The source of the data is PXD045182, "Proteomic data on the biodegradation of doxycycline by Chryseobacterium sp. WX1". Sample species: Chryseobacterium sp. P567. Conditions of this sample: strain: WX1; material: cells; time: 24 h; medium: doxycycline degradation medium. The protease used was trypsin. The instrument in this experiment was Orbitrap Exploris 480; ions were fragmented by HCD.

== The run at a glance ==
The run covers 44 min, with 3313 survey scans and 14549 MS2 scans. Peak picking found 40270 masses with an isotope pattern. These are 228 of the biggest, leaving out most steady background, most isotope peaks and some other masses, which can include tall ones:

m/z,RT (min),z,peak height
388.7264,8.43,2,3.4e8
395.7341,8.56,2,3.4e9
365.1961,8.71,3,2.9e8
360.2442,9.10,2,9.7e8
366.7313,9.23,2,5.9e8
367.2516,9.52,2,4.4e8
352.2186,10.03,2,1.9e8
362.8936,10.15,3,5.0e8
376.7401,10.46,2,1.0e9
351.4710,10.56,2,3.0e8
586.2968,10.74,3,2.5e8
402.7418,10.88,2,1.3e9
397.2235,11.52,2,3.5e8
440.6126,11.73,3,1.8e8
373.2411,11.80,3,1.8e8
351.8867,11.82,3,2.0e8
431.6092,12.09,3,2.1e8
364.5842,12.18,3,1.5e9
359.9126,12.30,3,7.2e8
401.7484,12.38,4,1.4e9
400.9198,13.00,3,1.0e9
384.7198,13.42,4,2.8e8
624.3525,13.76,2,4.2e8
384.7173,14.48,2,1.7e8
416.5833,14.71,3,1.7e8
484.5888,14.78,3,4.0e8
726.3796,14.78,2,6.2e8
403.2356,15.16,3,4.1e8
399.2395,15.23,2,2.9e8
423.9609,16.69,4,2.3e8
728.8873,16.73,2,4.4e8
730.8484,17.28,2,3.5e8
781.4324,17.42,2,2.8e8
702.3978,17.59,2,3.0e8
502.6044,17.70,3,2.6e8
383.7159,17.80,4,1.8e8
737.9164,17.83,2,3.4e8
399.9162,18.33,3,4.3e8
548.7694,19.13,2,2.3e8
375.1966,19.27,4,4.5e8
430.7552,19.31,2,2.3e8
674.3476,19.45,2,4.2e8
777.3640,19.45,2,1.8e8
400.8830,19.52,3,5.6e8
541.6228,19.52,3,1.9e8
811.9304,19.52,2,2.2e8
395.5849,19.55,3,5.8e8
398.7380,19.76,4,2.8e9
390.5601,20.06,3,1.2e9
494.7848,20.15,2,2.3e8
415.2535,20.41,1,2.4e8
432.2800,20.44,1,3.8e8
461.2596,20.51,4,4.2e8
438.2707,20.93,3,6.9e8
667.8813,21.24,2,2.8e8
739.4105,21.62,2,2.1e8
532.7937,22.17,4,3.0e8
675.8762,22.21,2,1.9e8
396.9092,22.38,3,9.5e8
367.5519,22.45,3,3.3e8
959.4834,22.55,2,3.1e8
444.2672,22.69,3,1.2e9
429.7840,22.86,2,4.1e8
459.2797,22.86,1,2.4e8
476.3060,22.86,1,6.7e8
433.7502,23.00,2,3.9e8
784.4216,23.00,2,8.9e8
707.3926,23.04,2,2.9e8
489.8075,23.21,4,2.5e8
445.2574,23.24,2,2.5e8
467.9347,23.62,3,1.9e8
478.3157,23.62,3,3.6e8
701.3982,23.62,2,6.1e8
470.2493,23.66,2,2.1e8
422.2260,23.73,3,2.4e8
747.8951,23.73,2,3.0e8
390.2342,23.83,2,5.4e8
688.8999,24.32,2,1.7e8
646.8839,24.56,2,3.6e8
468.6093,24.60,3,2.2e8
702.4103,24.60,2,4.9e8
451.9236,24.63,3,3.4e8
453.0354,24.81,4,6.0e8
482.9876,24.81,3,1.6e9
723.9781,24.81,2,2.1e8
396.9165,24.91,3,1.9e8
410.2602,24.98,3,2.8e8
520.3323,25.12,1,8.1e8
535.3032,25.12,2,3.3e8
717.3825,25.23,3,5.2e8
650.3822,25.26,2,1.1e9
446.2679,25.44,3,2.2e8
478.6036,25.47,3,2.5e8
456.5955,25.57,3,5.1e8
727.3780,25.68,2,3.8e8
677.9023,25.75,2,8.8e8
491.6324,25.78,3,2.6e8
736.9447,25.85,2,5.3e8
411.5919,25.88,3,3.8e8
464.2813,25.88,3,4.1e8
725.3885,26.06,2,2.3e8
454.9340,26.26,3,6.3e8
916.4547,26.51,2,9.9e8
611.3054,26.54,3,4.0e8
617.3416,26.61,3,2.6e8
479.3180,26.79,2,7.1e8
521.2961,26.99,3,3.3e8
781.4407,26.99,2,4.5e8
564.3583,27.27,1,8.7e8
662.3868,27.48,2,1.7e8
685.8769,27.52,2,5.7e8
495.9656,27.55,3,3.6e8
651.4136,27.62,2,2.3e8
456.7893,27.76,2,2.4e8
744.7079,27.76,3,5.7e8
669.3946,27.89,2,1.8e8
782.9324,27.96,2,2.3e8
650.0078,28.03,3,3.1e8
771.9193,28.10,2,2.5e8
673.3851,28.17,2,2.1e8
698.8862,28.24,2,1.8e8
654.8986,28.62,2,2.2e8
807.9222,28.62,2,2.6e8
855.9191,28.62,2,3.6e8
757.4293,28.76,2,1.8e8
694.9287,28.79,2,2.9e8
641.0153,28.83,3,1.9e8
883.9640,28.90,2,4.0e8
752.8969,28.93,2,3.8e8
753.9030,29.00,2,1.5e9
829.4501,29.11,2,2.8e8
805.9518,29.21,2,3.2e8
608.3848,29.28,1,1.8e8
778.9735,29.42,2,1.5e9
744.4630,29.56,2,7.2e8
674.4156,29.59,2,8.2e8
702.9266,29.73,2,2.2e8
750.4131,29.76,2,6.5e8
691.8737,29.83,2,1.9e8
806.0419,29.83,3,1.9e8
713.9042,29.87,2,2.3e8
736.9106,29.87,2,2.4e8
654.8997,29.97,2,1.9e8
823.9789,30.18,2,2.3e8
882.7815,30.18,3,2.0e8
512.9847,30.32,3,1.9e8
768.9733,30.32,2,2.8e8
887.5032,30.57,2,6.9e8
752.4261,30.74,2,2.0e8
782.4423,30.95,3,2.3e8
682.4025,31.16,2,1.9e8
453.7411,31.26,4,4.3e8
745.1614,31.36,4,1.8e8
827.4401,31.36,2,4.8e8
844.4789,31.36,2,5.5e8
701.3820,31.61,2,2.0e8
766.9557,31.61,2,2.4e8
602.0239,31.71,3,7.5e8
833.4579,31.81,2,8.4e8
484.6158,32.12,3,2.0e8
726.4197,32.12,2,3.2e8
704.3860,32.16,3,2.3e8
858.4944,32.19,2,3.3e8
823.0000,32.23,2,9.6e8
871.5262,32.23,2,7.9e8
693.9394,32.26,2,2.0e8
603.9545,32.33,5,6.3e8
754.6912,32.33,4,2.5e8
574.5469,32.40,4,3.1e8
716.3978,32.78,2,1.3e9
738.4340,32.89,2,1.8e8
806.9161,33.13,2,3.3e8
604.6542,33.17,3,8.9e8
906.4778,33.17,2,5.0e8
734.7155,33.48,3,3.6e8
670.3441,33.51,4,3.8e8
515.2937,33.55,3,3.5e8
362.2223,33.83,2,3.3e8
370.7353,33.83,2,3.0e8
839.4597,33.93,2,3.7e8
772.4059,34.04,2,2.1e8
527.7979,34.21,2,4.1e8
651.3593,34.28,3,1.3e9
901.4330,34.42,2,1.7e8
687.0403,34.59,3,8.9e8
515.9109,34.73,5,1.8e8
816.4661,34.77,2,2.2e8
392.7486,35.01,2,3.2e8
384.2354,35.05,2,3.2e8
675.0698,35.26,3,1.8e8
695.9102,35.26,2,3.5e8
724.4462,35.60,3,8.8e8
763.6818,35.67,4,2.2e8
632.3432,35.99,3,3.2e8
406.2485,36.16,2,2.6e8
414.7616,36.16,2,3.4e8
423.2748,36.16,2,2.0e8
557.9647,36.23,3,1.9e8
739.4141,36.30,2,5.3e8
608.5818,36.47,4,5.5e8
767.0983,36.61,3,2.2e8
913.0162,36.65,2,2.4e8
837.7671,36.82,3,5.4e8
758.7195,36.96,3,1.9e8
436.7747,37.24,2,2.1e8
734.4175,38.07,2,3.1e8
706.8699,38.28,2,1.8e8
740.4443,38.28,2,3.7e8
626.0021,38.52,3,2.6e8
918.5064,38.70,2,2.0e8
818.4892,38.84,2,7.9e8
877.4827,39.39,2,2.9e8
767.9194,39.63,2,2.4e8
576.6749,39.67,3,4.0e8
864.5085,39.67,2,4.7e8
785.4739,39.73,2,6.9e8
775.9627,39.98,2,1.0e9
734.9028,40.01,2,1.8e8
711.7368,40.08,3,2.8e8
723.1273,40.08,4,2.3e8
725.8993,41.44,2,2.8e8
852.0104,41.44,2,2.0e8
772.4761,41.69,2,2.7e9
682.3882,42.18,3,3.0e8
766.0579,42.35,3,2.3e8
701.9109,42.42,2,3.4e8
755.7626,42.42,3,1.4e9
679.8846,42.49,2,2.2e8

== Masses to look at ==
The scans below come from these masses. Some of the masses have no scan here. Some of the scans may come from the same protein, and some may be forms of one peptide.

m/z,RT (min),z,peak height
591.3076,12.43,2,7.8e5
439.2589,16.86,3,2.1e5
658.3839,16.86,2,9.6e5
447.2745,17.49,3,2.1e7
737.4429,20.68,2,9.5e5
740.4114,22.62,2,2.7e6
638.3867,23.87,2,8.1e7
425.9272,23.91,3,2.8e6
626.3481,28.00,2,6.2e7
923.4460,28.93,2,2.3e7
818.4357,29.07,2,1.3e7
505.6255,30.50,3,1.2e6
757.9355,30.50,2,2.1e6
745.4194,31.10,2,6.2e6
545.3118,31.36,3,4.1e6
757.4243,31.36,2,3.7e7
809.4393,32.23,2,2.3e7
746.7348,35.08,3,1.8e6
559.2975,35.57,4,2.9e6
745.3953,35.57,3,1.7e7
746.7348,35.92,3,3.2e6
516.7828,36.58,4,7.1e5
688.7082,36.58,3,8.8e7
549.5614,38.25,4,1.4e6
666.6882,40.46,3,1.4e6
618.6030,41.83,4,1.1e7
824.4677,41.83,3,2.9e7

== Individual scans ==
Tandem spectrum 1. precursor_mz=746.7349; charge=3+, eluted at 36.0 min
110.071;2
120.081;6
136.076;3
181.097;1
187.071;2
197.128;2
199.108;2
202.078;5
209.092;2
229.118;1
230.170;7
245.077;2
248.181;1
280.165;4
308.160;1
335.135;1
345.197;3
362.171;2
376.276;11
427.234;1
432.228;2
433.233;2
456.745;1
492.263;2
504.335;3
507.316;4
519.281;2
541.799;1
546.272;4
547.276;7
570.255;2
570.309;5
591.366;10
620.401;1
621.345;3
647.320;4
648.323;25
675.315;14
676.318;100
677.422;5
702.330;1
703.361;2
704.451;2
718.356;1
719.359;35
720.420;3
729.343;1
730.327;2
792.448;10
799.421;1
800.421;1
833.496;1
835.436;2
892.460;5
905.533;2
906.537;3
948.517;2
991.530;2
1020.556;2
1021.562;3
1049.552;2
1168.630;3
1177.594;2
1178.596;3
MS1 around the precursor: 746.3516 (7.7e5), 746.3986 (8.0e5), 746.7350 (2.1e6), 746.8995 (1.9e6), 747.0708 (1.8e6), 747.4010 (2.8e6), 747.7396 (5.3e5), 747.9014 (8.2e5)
Interpreted peaks: 136.08: imm. Y; 230.17: whole tag; 376.28: y1; 504.34: y2; 591.37: y3; 621.35: b3; 704.45: y4; 720.42: b4; 800.42: y13-H2O^2; 833.50: y5; 835.44: b5; 892.46: b6; 948.52: y6; 991.53: b7; 1177.59: b9
Proposed peptide: [TMT6plex]-YVEVN[Deamidated]GVGEIDEISQK[TMT6plex] 0.90
From: Adenylate kinase (adk, A0A411DQV6, Chryseobacterium indologenes)

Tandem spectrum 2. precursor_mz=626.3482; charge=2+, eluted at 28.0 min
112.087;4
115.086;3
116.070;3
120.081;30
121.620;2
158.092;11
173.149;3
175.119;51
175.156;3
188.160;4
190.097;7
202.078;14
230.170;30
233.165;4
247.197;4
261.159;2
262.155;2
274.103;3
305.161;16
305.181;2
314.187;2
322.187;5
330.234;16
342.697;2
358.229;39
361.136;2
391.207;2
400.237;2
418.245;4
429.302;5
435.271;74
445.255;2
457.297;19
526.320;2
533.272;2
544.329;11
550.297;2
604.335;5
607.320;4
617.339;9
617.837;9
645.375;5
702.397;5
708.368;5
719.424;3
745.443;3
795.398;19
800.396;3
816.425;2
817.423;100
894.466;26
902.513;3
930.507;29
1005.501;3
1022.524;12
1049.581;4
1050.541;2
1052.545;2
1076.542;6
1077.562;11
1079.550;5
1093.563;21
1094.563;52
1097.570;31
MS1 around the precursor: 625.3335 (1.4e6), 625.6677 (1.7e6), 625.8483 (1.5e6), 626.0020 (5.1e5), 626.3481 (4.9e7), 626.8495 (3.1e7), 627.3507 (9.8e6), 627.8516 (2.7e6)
Interpreted peaks: 112.09: imm. R-NH3; 120.08: imm. F; 158.09: y1-NH3; 175.12: y1; 230.17: whole tag; 233.17: int(LF-CO); 261.16: int(LF); 274.10: int(TGD); 305.16: y2-NH3; 322.19: y2; 330.23: a1; 358.23: b1; 361.14: int(STGD); 418.25: y3-NH3; 429.30: a2; 435.27: y3; 457.30: b2; 526.32: b3-H2O; 533.27: y4-NH3; 544.33: b3; 550.30: y4; 607.32: y5; 617.34: parent-H2O^2; 617.84: parent-NH3^2; 645.38: b4; 702.40: b5; 708.37: y6; 795.40: y7; 800.40: b6-NH3; 817.42: b6; 894.47: y8; 902.51: a7; 930.51: b7
Proposed peptide: [TMT6plex]-QVSTGDLFR 0.99
From: Adenylate kinase (adk, A0A411DQV6, Chryseobacterium indologenes)

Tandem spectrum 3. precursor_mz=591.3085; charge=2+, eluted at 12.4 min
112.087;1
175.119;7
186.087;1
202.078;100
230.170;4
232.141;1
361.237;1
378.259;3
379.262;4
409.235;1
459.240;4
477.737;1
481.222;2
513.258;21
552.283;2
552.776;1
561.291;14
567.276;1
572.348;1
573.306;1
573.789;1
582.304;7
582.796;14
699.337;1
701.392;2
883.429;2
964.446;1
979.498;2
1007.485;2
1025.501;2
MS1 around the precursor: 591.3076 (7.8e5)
Interpreted peaks: 112.09: imm. R-NH3; 175.12: y1; 230.17: whole tag; 459.24: b2; 572.35: y5; 582.30: parent-H2O^2; 582.80: parent-NH3^2; 979.50: a7; 1007.49: b7
Proposed peptide: [TMT6plex]-NDEQVVAR, carrying a sodium ion in place of a proton (+21.982 Da) at an undetermined site 0.40; another sequence or form 0.60
From: MotA/TolQ/ExbB proton channel family protein (EU348_01915, A0A411DHX4, Chryseobacterium indologenes), if the peptide is right

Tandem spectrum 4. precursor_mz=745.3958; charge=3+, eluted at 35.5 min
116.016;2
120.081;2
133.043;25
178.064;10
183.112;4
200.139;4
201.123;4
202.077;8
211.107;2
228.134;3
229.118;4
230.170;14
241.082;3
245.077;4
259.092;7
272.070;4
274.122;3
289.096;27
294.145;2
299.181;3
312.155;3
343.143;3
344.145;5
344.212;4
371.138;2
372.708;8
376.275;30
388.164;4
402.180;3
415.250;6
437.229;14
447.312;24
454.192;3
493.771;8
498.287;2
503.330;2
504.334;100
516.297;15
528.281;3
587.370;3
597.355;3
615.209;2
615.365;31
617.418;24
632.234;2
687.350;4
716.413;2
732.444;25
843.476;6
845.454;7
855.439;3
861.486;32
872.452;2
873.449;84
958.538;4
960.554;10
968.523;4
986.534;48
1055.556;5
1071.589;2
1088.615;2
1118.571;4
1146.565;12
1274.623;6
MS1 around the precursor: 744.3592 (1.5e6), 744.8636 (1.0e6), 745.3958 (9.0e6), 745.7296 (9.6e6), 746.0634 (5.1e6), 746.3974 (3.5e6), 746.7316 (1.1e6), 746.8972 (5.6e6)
Interpreted peaks: 133.04: imm. C(cam); 183.11: int(TV-H2O); 200.14: int(QV-CO); 201.12: int(TV); 211.11: int(VE-H2O); 228.13: int(QV); 229.12: int(VE); 230.17: whole tag; 241.08: int(EE-H2O); 245.08: int(ED); 259.09: int(EE); 274.12: int(LC[Carbamidomethyl]); 289.10: int(C[Carbamidomethyl]Q); 344.15: int(VED); 344.21: b1; 376.28: y1; 388.16: int(C[Carbamidomethyl]QV); 402.18: int(LC[Carbamidomethyl]Q); 415.25: b2; 447.31: y2; 498.29: b3-H2O; 504.33: y3; 516.30: b3; 587.37: a4; 597.36: b4-H2O; 615.37: b4; 617.42: y4; 732.44: y5; 843.48: y6-H2O; 845.45: a6; 855.44: b6-H2O; 861.49: y6; 873.45: b6; 958.54: a7; 960.55: y7; 968.52: b7-H2O; 986.53: b7; 1071.59: y8-NH3; 1088.62: y8; 1118.57: a8; 1146.57: b8; 1274.62: b9
Proposed peptide: [TMT6plex]-NATVEELC[Carbamidomethyl]QVEDIGAK[TMT6plex] 0.99
From: a variant or close relative of DNA ligase (ligA, A0A411DR48, Chryseobacterium indologenes)

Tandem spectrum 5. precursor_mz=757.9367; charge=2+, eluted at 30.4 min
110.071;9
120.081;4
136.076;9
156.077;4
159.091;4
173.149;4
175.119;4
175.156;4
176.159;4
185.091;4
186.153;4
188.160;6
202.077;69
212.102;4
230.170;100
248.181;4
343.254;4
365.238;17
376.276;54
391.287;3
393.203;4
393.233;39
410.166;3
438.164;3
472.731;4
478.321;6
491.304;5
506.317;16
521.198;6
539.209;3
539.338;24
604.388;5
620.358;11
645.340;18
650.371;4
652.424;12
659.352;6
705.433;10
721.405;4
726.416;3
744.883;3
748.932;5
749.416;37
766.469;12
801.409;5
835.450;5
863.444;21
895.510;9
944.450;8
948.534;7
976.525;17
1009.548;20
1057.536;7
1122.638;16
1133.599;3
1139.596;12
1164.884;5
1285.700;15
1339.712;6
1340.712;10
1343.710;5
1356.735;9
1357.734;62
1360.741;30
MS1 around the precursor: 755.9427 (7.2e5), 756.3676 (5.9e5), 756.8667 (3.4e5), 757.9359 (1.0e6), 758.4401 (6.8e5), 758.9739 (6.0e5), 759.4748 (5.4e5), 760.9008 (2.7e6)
Interpreted peaks: 136.08: imm. Y; 230.17: whole tag; 365.24: a1; 376.28: y1; 393.23: b1; 478.32: a2; 506.32: b2; 539.34: y2; 620.36: b3; 652.42: y3; 748.93: parent-H2O^2; 766.47: y4; 835.45: a5; 863.44: b5; 895.51: y5; 948.53: a6; 976.53: b6; 1009.55: y6; 1122.64: y7; 1139.60: b7
Proposed peptide: [TMT6plex]-YLNENLYK[TMT6plex] 0.99
From: a variant or close relative of M3 family peptidase (EU348_13950, A0A411DPH5, Chryseobacterium indologenes)

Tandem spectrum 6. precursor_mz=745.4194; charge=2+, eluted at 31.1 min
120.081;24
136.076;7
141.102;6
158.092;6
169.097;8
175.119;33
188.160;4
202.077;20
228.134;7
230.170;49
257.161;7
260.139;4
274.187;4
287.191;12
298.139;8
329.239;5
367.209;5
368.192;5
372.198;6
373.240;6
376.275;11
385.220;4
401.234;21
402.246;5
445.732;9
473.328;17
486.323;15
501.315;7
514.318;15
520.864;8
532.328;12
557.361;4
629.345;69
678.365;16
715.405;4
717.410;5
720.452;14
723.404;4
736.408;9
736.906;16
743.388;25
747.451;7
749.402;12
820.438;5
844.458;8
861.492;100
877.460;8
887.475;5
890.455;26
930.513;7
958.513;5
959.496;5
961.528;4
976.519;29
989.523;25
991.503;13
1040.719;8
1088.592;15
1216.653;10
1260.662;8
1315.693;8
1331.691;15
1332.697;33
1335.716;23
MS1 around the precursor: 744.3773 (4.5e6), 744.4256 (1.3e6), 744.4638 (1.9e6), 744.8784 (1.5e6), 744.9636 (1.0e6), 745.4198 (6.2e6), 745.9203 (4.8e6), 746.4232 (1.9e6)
Interpreted peaks: 120.08: imm. F; 158.09: y1-NH3; 175.12: y1; 228.13: int(NL); 230.17: whole tag; 257.16: y2-NH3; 274.19: y2; 287.19: b1; 373.24: a2; 385.22: y3-NH3; 401.23: b2; 402.25: y3; 486.32: a3; 501.32: y4; 514.32: b3; 629.35: b4; 736.41: parent-H2O^2; 736.91: parent-NH3^2; 743.39: b5; 747.45: y6; 844.46: y7-NH3; 861.49: y7; 890.46: b6; 958.51: y8-H2O; 959.50: y8-NH3; 961.53: a7; 976.52: y8; 989.52: b7; 1088.59: b8; 1216.65: b9
Proposed peptide: [TMT6plex]-GNLDNFVVQVR 0.99
From: MotA/TolQ/ExbB proton channel family protein (EU348_01915, A0A411DHX4, Chryseobacterium indologenes)

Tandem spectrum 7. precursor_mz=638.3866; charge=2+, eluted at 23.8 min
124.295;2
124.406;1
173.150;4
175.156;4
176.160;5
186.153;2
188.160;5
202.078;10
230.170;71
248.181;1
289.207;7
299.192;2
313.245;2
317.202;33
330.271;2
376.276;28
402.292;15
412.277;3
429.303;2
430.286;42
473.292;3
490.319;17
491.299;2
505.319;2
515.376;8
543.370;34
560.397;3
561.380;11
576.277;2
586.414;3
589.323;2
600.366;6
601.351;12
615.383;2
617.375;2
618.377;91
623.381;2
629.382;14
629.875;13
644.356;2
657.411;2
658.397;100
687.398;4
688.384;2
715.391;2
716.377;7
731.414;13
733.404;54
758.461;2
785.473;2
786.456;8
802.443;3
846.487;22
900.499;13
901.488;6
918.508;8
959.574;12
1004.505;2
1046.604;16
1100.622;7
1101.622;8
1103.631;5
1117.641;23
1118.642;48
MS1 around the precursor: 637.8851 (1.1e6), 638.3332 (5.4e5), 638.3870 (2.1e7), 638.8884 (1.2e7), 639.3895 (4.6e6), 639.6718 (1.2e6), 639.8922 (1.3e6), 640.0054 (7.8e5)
Interpreted peaks: 230.17: whole tag; 289.21: a1; 317.20: b1; 376.28: y1; 402.29: a2; 412.28: b2-H2O; 430.29: b2; 473.29: y2-NH3; 490.32: y2; 515.38: a3; 543.37: b3; 600.37: y3-H2O; 601.35: y3-NH3; 618.38: y3; 629.38: parent-H2O^2; 629.88: parent-NH3^2; 658.40: b4; 715.39: y4-H2O; 716.38: y4-NH3; 733.40: y4; 758.46: a5; 786.46: b5; 846.49: y5; 900.50: b6; 959.57: y6
Proposed peptide: [TMT6plex]-SLLN[Deamidated]QNK[TMT6plex] 0.99
From: MotA/TolQ/ExbB proton channel family protein (EU348_01915, A0A411DHX4, Chryseobacterium indologenes)

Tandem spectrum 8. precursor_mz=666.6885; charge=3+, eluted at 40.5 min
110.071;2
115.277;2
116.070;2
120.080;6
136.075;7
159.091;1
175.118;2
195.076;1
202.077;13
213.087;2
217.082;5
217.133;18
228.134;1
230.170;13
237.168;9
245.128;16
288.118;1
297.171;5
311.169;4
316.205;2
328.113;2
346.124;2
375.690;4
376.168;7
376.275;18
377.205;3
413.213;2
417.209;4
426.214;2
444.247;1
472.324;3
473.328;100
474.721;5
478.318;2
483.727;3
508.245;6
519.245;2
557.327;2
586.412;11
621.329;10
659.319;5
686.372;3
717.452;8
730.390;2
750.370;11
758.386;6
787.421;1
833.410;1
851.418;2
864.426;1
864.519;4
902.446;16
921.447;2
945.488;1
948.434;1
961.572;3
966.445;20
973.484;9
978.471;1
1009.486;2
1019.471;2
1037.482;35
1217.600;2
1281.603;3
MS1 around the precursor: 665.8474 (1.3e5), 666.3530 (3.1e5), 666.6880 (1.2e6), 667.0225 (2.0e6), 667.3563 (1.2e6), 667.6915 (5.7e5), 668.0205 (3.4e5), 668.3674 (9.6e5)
Interpreted peaks: 120.08: imm. F; 217.08: int(TD); 217.13: int(PF-CO); 230.17: whole tag; 237.17: y2^2; 245.13: int(PF); 288.12: int(TDA); 328.11: int(ETD-H2O); 346.12: int(ETD); 376.17: int(PFM); 376.28: y1; 377.21: b1; 444.25: b2-CH4SO; 473.33: y2; 508.25: b2; 557.33: b3-CH4SO; 586.41: y3; 621.33: b3; 686.37: b4-CH4SO; 717.45: y4; 750.37: b4; 787.42: b5-CH4SO; 833.41: b5-H2O; 851.42: b5; 864.52: y5; 902.45: b6-CH4SO; 948.43: b6-H2O; 961.57: y6; 966.45: b6; 973.48: b7-CH4SO; 1009.49: a7; 1019.47: b7-H2O; 1037.48: b7; 1217.60: b9-CH4SO; 1281.60: b9
Proposed peptide: [TMT6plex]-M[Oxidation]MIETDAPFMLPK[TMT6plex] 0.95
From: Hydrolase TatD (AOB46_16725, A0A0N0ZTF9, Chryseobacterium indologenes)

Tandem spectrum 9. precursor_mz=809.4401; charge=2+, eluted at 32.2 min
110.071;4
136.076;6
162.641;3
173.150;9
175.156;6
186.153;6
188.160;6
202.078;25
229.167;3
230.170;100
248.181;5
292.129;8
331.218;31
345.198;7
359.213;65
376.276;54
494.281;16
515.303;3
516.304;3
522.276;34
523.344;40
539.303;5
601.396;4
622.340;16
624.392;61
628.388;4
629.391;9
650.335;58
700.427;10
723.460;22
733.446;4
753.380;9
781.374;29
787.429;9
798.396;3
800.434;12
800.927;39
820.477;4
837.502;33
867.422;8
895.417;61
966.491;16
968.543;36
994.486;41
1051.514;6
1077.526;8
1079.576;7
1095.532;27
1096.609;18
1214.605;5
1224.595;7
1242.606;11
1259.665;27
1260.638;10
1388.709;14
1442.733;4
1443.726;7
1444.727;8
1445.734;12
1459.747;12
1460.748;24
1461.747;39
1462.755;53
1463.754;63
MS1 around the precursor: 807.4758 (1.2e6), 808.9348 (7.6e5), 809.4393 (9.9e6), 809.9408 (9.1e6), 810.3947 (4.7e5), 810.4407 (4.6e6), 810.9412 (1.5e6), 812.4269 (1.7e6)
Interpreted peaks: 136.08: imm. Y; 230.17: whole tag; 292.13: int(YQ); 331.22: a1; 359.21: b1; 376.28: y1; 494.28: a2; 522.28: b2; 523.34: y2; 622.34: a3; 624.39: y3; 650.34: b3; 723.46: y4; 753.38: a4; 781.37: b4; 800.43: parent-H2O^2; 800.93: parent-NH3^2; 820.48: y5-NH3; 837.50: y5; 867.42: a5; 895.42: b5; 966.49: a6; 968.54: y6; 994.49: b6; 1077.53: b7-H2O; 1079.58: y7-NH3; 1095.53: b7; 1096.61: y7; 1214.61: a8; 1224.60: b8-H2O; 1242.61: b8; 1259.67: y8
Proposed peptide: [TMT6plex]-EYQMNVTFK[TMT6plex] 0.99
From: Lipoprotein (EU348_03750, A0A411DJ38, Chryseobacterium indologenes)

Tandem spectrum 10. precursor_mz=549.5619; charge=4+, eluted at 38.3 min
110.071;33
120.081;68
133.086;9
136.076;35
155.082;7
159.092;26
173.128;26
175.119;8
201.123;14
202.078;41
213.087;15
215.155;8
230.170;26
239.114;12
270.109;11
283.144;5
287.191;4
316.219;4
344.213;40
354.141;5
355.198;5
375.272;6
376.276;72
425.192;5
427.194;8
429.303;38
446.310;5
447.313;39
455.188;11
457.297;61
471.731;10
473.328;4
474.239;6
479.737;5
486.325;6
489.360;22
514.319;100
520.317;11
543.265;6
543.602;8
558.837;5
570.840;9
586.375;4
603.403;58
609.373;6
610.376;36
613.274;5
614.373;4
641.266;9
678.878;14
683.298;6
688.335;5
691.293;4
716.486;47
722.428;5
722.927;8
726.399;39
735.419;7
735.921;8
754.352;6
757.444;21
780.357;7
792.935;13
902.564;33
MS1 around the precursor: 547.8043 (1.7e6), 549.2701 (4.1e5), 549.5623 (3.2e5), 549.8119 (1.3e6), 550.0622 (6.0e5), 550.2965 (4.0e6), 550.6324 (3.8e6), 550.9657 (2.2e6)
Interpreted peaks: 110.07: imm. H; 155.08: int(GP); 159.09: imm. W; 213.09: int(PN[Deamidated]); 230.17: whole tag; 239.11: int(TH); 270.11: int(GPN[Deamidated]); 287.19: b1; 316.22: a2; 344.21: b2; 354.14: int(DTH); 376.28: y1; 425.19: int(THW); 429.30: a3; 455.19: int(TDTH); 457.30: b3; 486.33: a4; 489.36: y2; 514.32: b4; 520.32: y6^2; 570.84: y7^2; 586.38: y3-NH3; 603.40: y3; 678.88: y9^2; 716.49: y4; 726.40: b6; 735.42: y10^2; 735.92: y10^2+i; 792.94: y11^2; 902.56: y5
Proposed peptide: [TMT6plex]-GGIGPN[Deamidated]LTDTHWINIK[TMT6plex] 0.90
From: Cytochrome C (EG352_11855, A0AAD0YVY3, Chryseobacterium indologenes)

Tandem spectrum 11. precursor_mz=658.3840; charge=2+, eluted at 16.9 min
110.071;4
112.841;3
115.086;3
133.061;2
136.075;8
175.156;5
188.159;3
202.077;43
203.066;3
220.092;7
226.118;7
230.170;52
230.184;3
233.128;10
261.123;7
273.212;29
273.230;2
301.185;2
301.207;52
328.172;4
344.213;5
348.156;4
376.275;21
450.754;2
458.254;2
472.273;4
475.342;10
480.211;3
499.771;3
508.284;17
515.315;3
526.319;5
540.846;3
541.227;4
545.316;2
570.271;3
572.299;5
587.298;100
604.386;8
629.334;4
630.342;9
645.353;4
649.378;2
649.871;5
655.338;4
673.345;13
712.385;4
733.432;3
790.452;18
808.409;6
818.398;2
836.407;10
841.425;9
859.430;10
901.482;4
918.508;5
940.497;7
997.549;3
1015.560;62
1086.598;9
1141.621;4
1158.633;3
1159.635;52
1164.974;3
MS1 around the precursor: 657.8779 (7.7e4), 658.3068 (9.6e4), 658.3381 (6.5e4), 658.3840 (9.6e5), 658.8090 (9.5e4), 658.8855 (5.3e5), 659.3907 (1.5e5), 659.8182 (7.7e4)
Interpreted peaks: 230.17: whole tag; 273.21: a1; 301.21: b1; 376.28: y1; 450.75: y6-H2O^2; 475.34: y2; 499.77: y7-NH3^2; 508.28: y7^2; 526.32: b3; 541.23: int(PQGEE); 604.39: y3; 649.38: parent-H2O^2; 649.87: parent-NH3^2; 712.39: b5; 733.43: y4; 790.45: y5; 841.43: b6; 901.48: y6-NH3; 918.51: y6; 940.50: b7; 997.55: y7-H2O; 1015.56: y7
Proposed peptide: [TMT6plex]-APQGEEVK[TMT6plex] 0.99
From: Cytochrome C (EG352_11855, A0AAD0YVY3, Chryseobacterium indologenes)

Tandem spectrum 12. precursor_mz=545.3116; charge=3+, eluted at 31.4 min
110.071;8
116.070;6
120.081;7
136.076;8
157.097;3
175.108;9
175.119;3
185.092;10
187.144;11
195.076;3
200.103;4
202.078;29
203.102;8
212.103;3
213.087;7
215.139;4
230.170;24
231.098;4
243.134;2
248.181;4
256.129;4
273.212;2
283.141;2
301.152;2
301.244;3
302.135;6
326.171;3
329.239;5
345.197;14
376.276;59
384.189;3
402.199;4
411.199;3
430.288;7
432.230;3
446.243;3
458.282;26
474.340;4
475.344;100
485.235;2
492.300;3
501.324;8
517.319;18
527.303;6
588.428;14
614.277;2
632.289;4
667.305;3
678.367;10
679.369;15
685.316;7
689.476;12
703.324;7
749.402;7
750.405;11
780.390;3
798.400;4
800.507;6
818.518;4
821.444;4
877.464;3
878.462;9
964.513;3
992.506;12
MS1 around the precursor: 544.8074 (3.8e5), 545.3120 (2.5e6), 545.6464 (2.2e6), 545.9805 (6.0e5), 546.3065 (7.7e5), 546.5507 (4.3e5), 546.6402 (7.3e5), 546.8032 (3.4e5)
Interpreted peaks: 175.11: a2; 185.09: b2-H2O; 187.14: int(TI-CO); 200.10: int(AQ); 203.10: b2; 213.09: int(TE-H2O); 215.14: int(TI); 230.17: whole tag; 231.10: int(TE); 243.13: int(LE); 256.13: b3-H2O; 283.14: int(TAQ-H2O); 301.15: int(TAQ); 302.14: int(TEA); 376.28: y1; 384.19: b4-H2O; 402.20: b4; 475.34: y2; 485.24: b5-H2O; 588.43: y3; 614.28: b6-H2O; 632.29: b6; 685.32: b7-H2O; 689.48: y4; 703.32: b7; 798.40: b8-H2O; 800.51: y5-H2O; 818.52: y5
Proposed peptide: TTAQTEALETIVK[TMT6plex] 0.99
From: Adenylate kinase (adk, A0A411DQV6, Chryseobacterium indologenes)

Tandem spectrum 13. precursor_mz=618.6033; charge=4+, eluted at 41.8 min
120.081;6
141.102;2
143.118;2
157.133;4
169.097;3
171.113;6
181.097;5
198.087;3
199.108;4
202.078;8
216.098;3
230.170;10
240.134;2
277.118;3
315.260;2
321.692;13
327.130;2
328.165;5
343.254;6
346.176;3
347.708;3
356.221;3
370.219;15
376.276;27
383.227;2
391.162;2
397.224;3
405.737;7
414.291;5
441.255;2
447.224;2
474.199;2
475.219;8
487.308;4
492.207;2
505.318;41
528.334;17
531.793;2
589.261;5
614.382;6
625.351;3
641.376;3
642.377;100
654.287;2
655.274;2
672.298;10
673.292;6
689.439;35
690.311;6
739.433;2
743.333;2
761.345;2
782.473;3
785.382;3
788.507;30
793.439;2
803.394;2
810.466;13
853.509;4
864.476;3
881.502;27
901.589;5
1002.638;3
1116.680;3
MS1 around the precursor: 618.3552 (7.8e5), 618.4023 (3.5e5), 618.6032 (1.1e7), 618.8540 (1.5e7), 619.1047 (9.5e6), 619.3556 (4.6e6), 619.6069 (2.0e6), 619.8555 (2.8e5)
Interpreted peaks: 120.08: imm. F; 141.10: int(PA-CO); 143.12: int(VA-CO); 169.10: int(PA); 171.11: int(VA); 181.10: int(PT-H2O); 198.09: int(NT-H2O); 199.11: int(PT); 216.10: int(NT); 230.17: whole tag; 240.13: int(PAA); 277.12: int(FE); 315.26: a1; 328.17: int(PTF-H2O); 343.25: b1; 346.18: int(PTF); 376.28: y1; 391.16: int(FEN); 414.29: b2; 475.22: int(PTFE); 487.31: y2-H2O; 492.21: int(TFEN); 505.32: y2; 528.33: b3; 589.26: int(PTFEN); 614.38: a4; 625.35: b4-NH3; 642.38: b4; 689.44: y4; 690.31: int(PTFENT); 739.43: b5; 782.47: a6; 788.51: y5; 793.44: b6-NH3; 810.47: b6; 853.51: a7; 864.48: b7-NH3; 881.50: b7; 901.59: y6; 1002.64: y7; 1116.68: y8
Proposed peptide: [TMT6plex]-IANNPAAPTFENTIVALEK[TMT6plex] 0.99
From: M3 family peptidase (EU348_13950, A0A411DPH5, Chryseobacterium indologenes)

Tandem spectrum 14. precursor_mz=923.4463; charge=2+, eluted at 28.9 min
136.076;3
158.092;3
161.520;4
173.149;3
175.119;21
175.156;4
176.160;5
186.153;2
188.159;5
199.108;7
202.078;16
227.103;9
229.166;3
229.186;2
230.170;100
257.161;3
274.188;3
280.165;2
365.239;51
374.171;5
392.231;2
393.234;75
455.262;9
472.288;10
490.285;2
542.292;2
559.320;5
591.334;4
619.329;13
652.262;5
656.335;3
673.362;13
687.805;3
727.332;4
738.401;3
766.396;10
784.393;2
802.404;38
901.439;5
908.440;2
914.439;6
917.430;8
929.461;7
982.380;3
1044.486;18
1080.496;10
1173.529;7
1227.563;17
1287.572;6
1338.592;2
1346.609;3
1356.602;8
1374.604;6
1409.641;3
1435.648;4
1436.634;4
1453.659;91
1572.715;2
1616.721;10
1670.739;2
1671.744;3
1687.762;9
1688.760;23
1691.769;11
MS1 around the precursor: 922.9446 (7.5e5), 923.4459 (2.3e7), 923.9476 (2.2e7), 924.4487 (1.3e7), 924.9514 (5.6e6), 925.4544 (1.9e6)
Interpreted peaks: 136.08: imm. Y; 158.09: y1-NH3; 175.12: y1; 199.11: int(PT); 227.10: int(PE); 230.17: whole tag; 257.16: y2-NH3; 274.19: y2; 365.24: a1; 374.17: int(PEF); 393.23: b1; 455.26: y4-NH3; 472.29: y4; 490.29: b2; 542.29: y5-NH3; 559.32: y5; 591.33: a3; 619.33: b3; 652.26: int(PEFYD); 656.34: y6-NH3; 673.36: y6; 727.33: y12^2; 738.40: a4; 766.40: b4; 784.39: y7-H2O; 802.40: y7; 914.44: parent-H2O^2; 917.43: y8; 929.46: b5; 1044.49: b6; 1080.50: y9; 1173.53: b7; 1227.56: y10; 1287.57: b8; 1338.59: y11-H2O; 1346.61: a9; 1356.60: y11; 1374.60: b9; 1435.65: y12-H2O; 1436.63: y12-NH3; 1453.66: y12; 1572.72: b11
Proposed peptide: [TMT6plex]-YPEFYDENSPTVR 0.99
From: DNA ligase (ligA, A0A411DR48, Chryseobacterium indologenes)

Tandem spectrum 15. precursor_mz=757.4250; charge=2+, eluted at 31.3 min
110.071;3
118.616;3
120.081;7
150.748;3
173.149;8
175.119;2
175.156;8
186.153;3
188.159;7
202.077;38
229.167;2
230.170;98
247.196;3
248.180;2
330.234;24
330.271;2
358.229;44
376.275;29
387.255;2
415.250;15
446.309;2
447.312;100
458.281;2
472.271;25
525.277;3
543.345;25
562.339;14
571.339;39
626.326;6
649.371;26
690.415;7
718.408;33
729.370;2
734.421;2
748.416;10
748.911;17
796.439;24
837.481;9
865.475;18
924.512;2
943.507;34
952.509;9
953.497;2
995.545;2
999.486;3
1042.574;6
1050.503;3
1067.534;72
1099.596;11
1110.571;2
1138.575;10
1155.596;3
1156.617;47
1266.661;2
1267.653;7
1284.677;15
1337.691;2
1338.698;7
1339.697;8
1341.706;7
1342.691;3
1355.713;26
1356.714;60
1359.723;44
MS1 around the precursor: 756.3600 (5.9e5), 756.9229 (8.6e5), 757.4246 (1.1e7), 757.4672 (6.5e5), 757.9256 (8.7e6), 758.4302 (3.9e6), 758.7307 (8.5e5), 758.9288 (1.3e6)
Interpreted peaks: 120.08: imm. F; 230.17: whole tag; 330.23: a1; 358.23: b1; 376.28: y1; 387.26: a2; 415.25: b2; 447.31: y2; 472.27: b3; 543.35: a4; 562.34: y3; 571.34: b4; 649.37: y4; 690.42: a5; 718.41: b5; 748.42: parent-H2O^2; 748.91: parent-NH3^2; 796.44: y5; 837.48: a6; 865.48: b6; 924.51: a7; 943.51: y6; 952.51: b7; 1042.57: y7; 1050.50: b8-NH3; 1067.53: b8; 1099.60: y8; 1110.57: a9; 1138.58: b9; 1156.62: y9
Proposed peptide: [TMT6plex]-QGGVFFSDAK[TMT6plex] 0.99
From: M3 family peptidase (EU348_13950, A0A411DPH5, Chryseobacterium indologenes)

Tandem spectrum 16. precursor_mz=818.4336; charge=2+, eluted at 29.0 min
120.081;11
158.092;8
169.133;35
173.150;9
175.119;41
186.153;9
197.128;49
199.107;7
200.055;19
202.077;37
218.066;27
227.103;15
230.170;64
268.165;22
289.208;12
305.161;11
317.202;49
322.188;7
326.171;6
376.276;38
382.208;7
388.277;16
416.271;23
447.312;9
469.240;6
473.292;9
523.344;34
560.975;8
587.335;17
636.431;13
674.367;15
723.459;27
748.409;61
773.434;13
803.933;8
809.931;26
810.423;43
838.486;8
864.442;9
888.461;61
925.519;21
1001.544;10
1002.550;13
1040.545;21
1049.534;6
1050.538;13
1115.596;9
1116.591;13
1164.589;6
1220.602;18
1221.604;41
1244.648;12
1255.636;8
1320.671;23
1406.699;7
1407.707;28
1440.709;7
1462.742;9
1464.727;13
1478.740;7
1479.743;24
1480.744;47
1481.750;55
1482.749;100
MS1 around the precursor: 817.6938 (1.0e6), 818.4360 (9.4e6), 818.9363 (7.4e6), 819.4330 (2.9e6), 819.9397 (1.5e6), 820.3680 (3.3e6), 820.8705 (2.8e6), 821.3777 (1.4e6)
Interpreted peaks: 120.08: imm. F; 158.09: y1-NH3; 175.12: y1; 230.17: whole tag; 289.21: a1; 305.16: y2-NH3; 317.20: b1; 322.19: y2; 388.28: a2; 416.27: b2; 473.29: b3; 587.34: b4; 674.37: b5; 748.41: y6; 773.43: b6; 888.46: b7; 1001.54: b8; 1049.53: y9; 1115.60: b9; 1116.59: b9+i; 1220.60: y11
Proposed peptide: [TMT6plex]-SVGNSVDLNQAFR 0.99
From: M3 family peptidase (EU348_13950, A0A411DPH5, Chryseobacterium indologenes)

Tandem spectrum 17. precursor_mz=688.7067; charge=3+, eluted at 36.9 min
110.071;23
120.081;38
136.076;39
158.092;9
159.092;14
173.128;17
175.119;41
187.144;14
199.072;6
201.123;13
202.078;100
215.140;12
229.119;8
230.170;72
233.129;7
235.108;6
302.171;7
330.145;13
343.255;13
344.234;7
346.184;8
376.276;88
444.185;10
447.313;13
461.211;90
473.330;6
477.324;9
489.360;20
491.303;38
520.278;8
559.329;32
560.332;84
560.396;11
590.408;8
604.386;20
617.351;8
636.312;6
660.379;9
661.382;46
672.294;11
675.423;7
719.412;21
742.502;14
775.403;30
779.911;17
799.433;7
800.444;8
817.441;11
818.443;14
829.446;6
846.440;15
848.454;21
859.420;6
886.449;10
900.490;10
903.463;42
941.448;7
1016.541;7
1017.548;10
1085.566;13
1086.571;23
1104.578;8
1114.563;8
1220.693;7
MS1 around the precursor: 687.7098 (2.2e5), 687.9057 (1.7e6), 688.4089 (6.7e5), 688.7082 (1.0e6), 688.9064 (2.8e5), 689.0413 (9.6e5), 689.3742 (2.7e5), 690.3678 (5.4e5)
Interpreted peaks: 230.17: whole tag; 376.28: y1; 491.30: y2; 559.33: b3; 604.39: y3; 660.38: b4; 719.41: y4; 775.40: b5; 818.44: a6; 846.44: b6; 848.45: y5; 903.46: b7; 1016.54: b8; 1085.57: b9-H2O
Proposed peptide: [TMT6plex]-DTITDAGLSIEDIDK[TMT6plex] 0.99
From: a variant or close relative of Ketoacyl-ACP synthase III (EG352_22590, A0AAD1DXJ1, Chryseobacterium indologenes)

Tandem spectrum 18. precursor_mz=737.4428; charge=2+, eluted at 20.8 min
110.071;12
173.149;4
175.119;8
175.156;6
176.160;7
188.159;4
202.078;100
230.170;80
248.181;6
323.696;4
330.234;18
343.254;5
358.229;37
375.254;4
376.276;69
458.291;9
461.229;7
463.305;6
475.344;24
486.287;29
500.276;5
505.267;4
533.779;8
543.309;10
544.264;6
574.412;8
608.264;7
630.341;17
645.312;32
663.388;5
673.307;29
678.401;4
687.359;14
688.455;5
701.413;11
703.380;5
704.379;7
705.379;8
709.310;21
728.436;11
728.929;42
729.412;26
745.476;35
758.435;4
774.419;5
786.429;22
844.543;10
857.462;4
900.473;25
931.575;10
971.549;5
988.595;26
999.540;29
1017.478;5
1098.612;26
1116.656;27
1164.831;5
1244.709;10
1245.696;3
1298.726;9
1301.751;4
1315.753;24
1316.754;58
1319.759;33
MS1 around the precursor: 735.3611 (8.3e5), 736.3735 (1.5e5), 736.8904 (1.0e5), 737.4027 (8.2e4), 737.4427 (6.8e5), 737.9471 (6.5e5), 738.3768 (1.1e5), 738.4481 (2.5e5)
Interpreted peaks: 230.17: whole tag; 330.23: a1; 358.23: b1; 376.28: y1; 458.29: a2; 475.34: y2; 486.29: b2; 543.31: b3; 574.41: y3; 630.34: b4; 688.46: y4; 701.41: a5; 728.44: parent-H2O^2; 728.93: parent-NH3^2; 729.41: b5; 745.48: y5; 758.44: a6; 786.43: b6; 844.54: y6; 900.47: b7; 931.58: y7; 971.55: a8; 988.60: y8; 999.54: b8; 1098.61: b9; 1116.66: y9
Proposed peptide: [TMT6plex]-QQGSVGNVVK[TMT6plex] 0.99
From: MotA/TolQ/ExbB proton channel family protein (EU348_01915, A0A411DHX4, Chryseobacterium indologenes)

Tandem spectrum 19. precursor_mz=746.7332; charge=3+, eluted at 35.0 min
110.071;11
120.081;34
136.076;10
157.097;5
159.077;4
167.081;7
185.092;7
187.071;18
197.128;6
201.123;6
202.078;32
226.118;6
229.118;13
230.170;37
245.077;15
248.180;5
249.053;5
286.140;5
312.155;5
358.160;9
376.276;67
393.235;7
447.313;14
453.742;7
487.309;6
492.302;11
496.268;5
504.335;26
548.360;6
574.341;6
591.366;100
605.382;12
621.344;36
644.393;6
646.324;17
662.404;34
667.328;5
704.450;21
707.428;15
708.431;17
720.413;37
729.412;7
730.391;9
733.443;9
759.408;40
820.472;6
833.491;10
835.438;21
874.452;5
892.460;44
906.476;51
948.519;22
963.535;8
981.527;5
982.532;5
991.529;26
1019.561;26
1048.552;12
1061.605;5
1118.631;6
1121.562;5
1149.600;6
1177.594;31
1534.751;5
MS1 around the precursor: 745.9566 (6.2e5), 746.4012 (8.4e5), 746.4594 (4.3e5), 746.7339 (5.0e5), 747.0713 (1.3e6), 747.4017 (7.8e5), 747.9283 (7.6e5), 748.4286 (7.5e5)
Same precursor as scan 1. The peaks in common include scan 1's b7, b9, y1, y2, y3, y4, y5 and y6.
Interpreted peaks: 136.08: imm. Y; 157.10: int(GV); 159.08: int(GE-CO); 187.07: int(GE); 201.12: int(IS); 229.12: int(VE); 230.17: whole tag; 245.08: int(DE); 286.14: int(VGE); 358.16: int(EID); 376.28: y1; 393.24: b1; 487.31: y2-NH3; 492.30: b2; 504.34: y2; 574.34: y3-NH3; 591.37: y3; 621.34: b3; 704.45: y4; 720.41: b4; 833.49: y5; 835.44: b5; 874.45: b6-H2O; 892.46: b6; 948.52: y6; 963.54: a7; 991.53: b7; 1048.55: b8; 1061.61: y7; 1149.60: a9; 1177.59: b9; 1534.75: b12
Proposed peptide: [TMT6plex]-YVEVN[Deamidated]GVGEIDEISQK[TMT6plex] 0.99
From: Adenylate kinase (adk, A0A411DQV6, Chryseobacterium indologenes)

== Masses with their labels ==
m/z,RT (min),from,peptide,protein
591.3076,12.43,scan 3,[TMT6plex]-NDEQVVAR + a sodium ion in place of a proton (+21.982 Da) (site open) (only a guess),"MotA/TolQ/ExbB proton channel family protein (A0A411DHX4), if the peptide is right"
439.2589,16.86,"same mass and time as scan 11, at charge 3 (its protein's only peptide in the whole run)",[TMT6plex]-APQGEEVK[TMT6plex],Cytochrome C (A0AAD0YVY3) (rests on one peptide)
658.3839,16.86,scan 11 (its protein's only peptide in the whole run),[TMT6plex]-APQGEEVK[TMT6plex],Cytochrome C (A0AAD0YVY3) (rests on one peptide)
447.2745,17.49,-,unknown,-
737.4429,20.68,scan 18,[TMT6plex]-QQGSVGNVVK[TMT6plex],MotA/TolQ/ExbB proton channel family protein (A0A411DHX4)
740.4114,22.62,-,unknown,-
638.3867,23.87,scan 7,[TMT6plex]-SLLN[Deamidated]QNK[TMT6plex],MotA/TolQ/ExbB proton channel family protein (A0A411DHX4)
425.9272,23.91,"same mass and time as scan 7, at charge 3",[TMT6plex]-SLLN[Deamidated]QNK[TMT6plex],MotA/TolQ/ExbB proton channel family protein (A0A411DHX4)
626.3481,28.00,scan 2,[TMT6plex]-QVSTGDLFR,adk
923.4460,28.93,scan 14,[TMT6plex]-YPEFYDENSPTVR,ligA
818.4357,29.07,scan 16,[TMT6plex]-SVGNSVDLNQAFR,M3 family peptidase (A0A411DPH5)
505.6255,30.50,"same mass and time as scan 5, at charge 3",[TMT6plex]-YLNENLYK[TMT6plex],a variant or close relative of M3 family peptidase (A0A411DPH5)
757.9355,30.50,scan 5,[TMT6plex]-YLNENLYK[TMT6plex],a variant or close relative of M3 family peptidase (A0A411DPH5)
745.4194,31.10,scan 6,[TMT6plex]-GNLDNFVVQVR,MotA/TolQ/ExbB proton channel family protein (A0A411DHX4)
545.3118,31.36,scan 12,TTAQTEALETIVK[TMT6plex],adk
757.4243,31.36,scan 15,[TMT6plex]-QGGVFFSDAK[TMT6plex],M3 family peptidase (A0A411DPH5)
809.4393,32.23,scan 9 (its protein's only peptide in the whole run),[TMT6plex]-EYQMNVTFK[TMT6plex],Lipoprotein (A0A411DJ38) (rests on one peptide)
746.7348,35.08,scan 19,[TMT6plex]-YVEVN[Deamidated]GVGEIDEISQK[TMT6plex],adk
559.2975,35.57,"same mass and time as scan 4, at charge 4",[TMT6plex]-NATVEELC[Carbamidomethyl]QVEDIGAK[TMT6plex],a variant or close relative of ligA
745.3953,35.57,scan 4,[TMT6plex]-NATVEELC[Carbamidomethyl]QVEDIGAK[TMT6plex],a variant or close relative of ligA
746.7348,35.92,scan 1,[TMT6plex]-YVEVN[Deamidated]GVGEIDEISQK[TMT6plex],adk
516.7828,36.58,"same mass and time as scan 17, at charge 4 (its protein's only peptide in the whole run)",[TMT6plex]-DTITDAGLSIEDIDK[TMT6plex],a variant or close relative of Ketoacyl-ACP synthase III (A0AAD1DXJ1) (rests on one peptide)
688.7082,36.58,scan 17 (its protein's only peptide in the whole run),[TMT6plex]-DTITDAGLSIEDIDK[TMT6plex],a variant or close relative of Ketoacyl-ACP synthase III (A0AAD1DXJ1) (rests on one peptide)
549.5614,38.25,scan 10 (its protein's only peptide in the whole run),[TMT6plex]-GGIGPN[Deamidated]LTDTHWINIK[TMT6plex],Cytochrome C (A0AAD0YVY3) (rests on one peptide)
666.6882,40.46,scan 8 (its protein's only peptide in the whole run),[TMT6plex]-M[Oxidation]MIETDAPFMLPK[TMT6plex],Hydrolase TatD (A0A0N0ZTF9) (rests on one peptide)
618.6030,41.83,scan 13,[TMT6plex]-IANNPAAPTFENTIVALEK[TMT6plex],M3 family peptidase (A0A411DPH5)
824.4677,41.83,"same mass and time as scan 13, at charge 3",[TMT6plex]-IANNPAAPTFENTIVALEK[TMT6plex],M3 family peptidase (A0A411DPH5)

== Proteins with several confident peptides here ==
- Scans 1, 2, 12 and 19: 3 peptides of Adenylate kinase (adk, A0A411DQV6, Chryseobacterium indologenes). These scans cover residues 29-37, 90-102 and 168-183 of its 192 residues.
- Scans 4 and 14: 2 peptides of DNA ligase (ligA, A0A411DR48, Chryseobacterium indologenes) or of its close relatives.
- Scans 5, 13, 15 and 16: 4 peptides of M3 family peptidase (EU348_13950, A0A411DPH5, Chryseobacterium indologenes) or of its close relatives.
- Scans 6, 7 and 18: 3 peptides of MotA/TolQ/ExbB proton channel family protein (EU348_01915, A0A411DHX4, Chryseobacterium indologenes). These scans cover residues 112-129 and 140-149 of its 287 residues. Scan 3 may belong here too.
- Scans 10 and 11: 2 peptides of Cytochrome C (EG352_11855, A0AAD0YVY3, Chryseobacterium indologenes). These scans cover residues 206-221 and 282-289 of its 295 residues.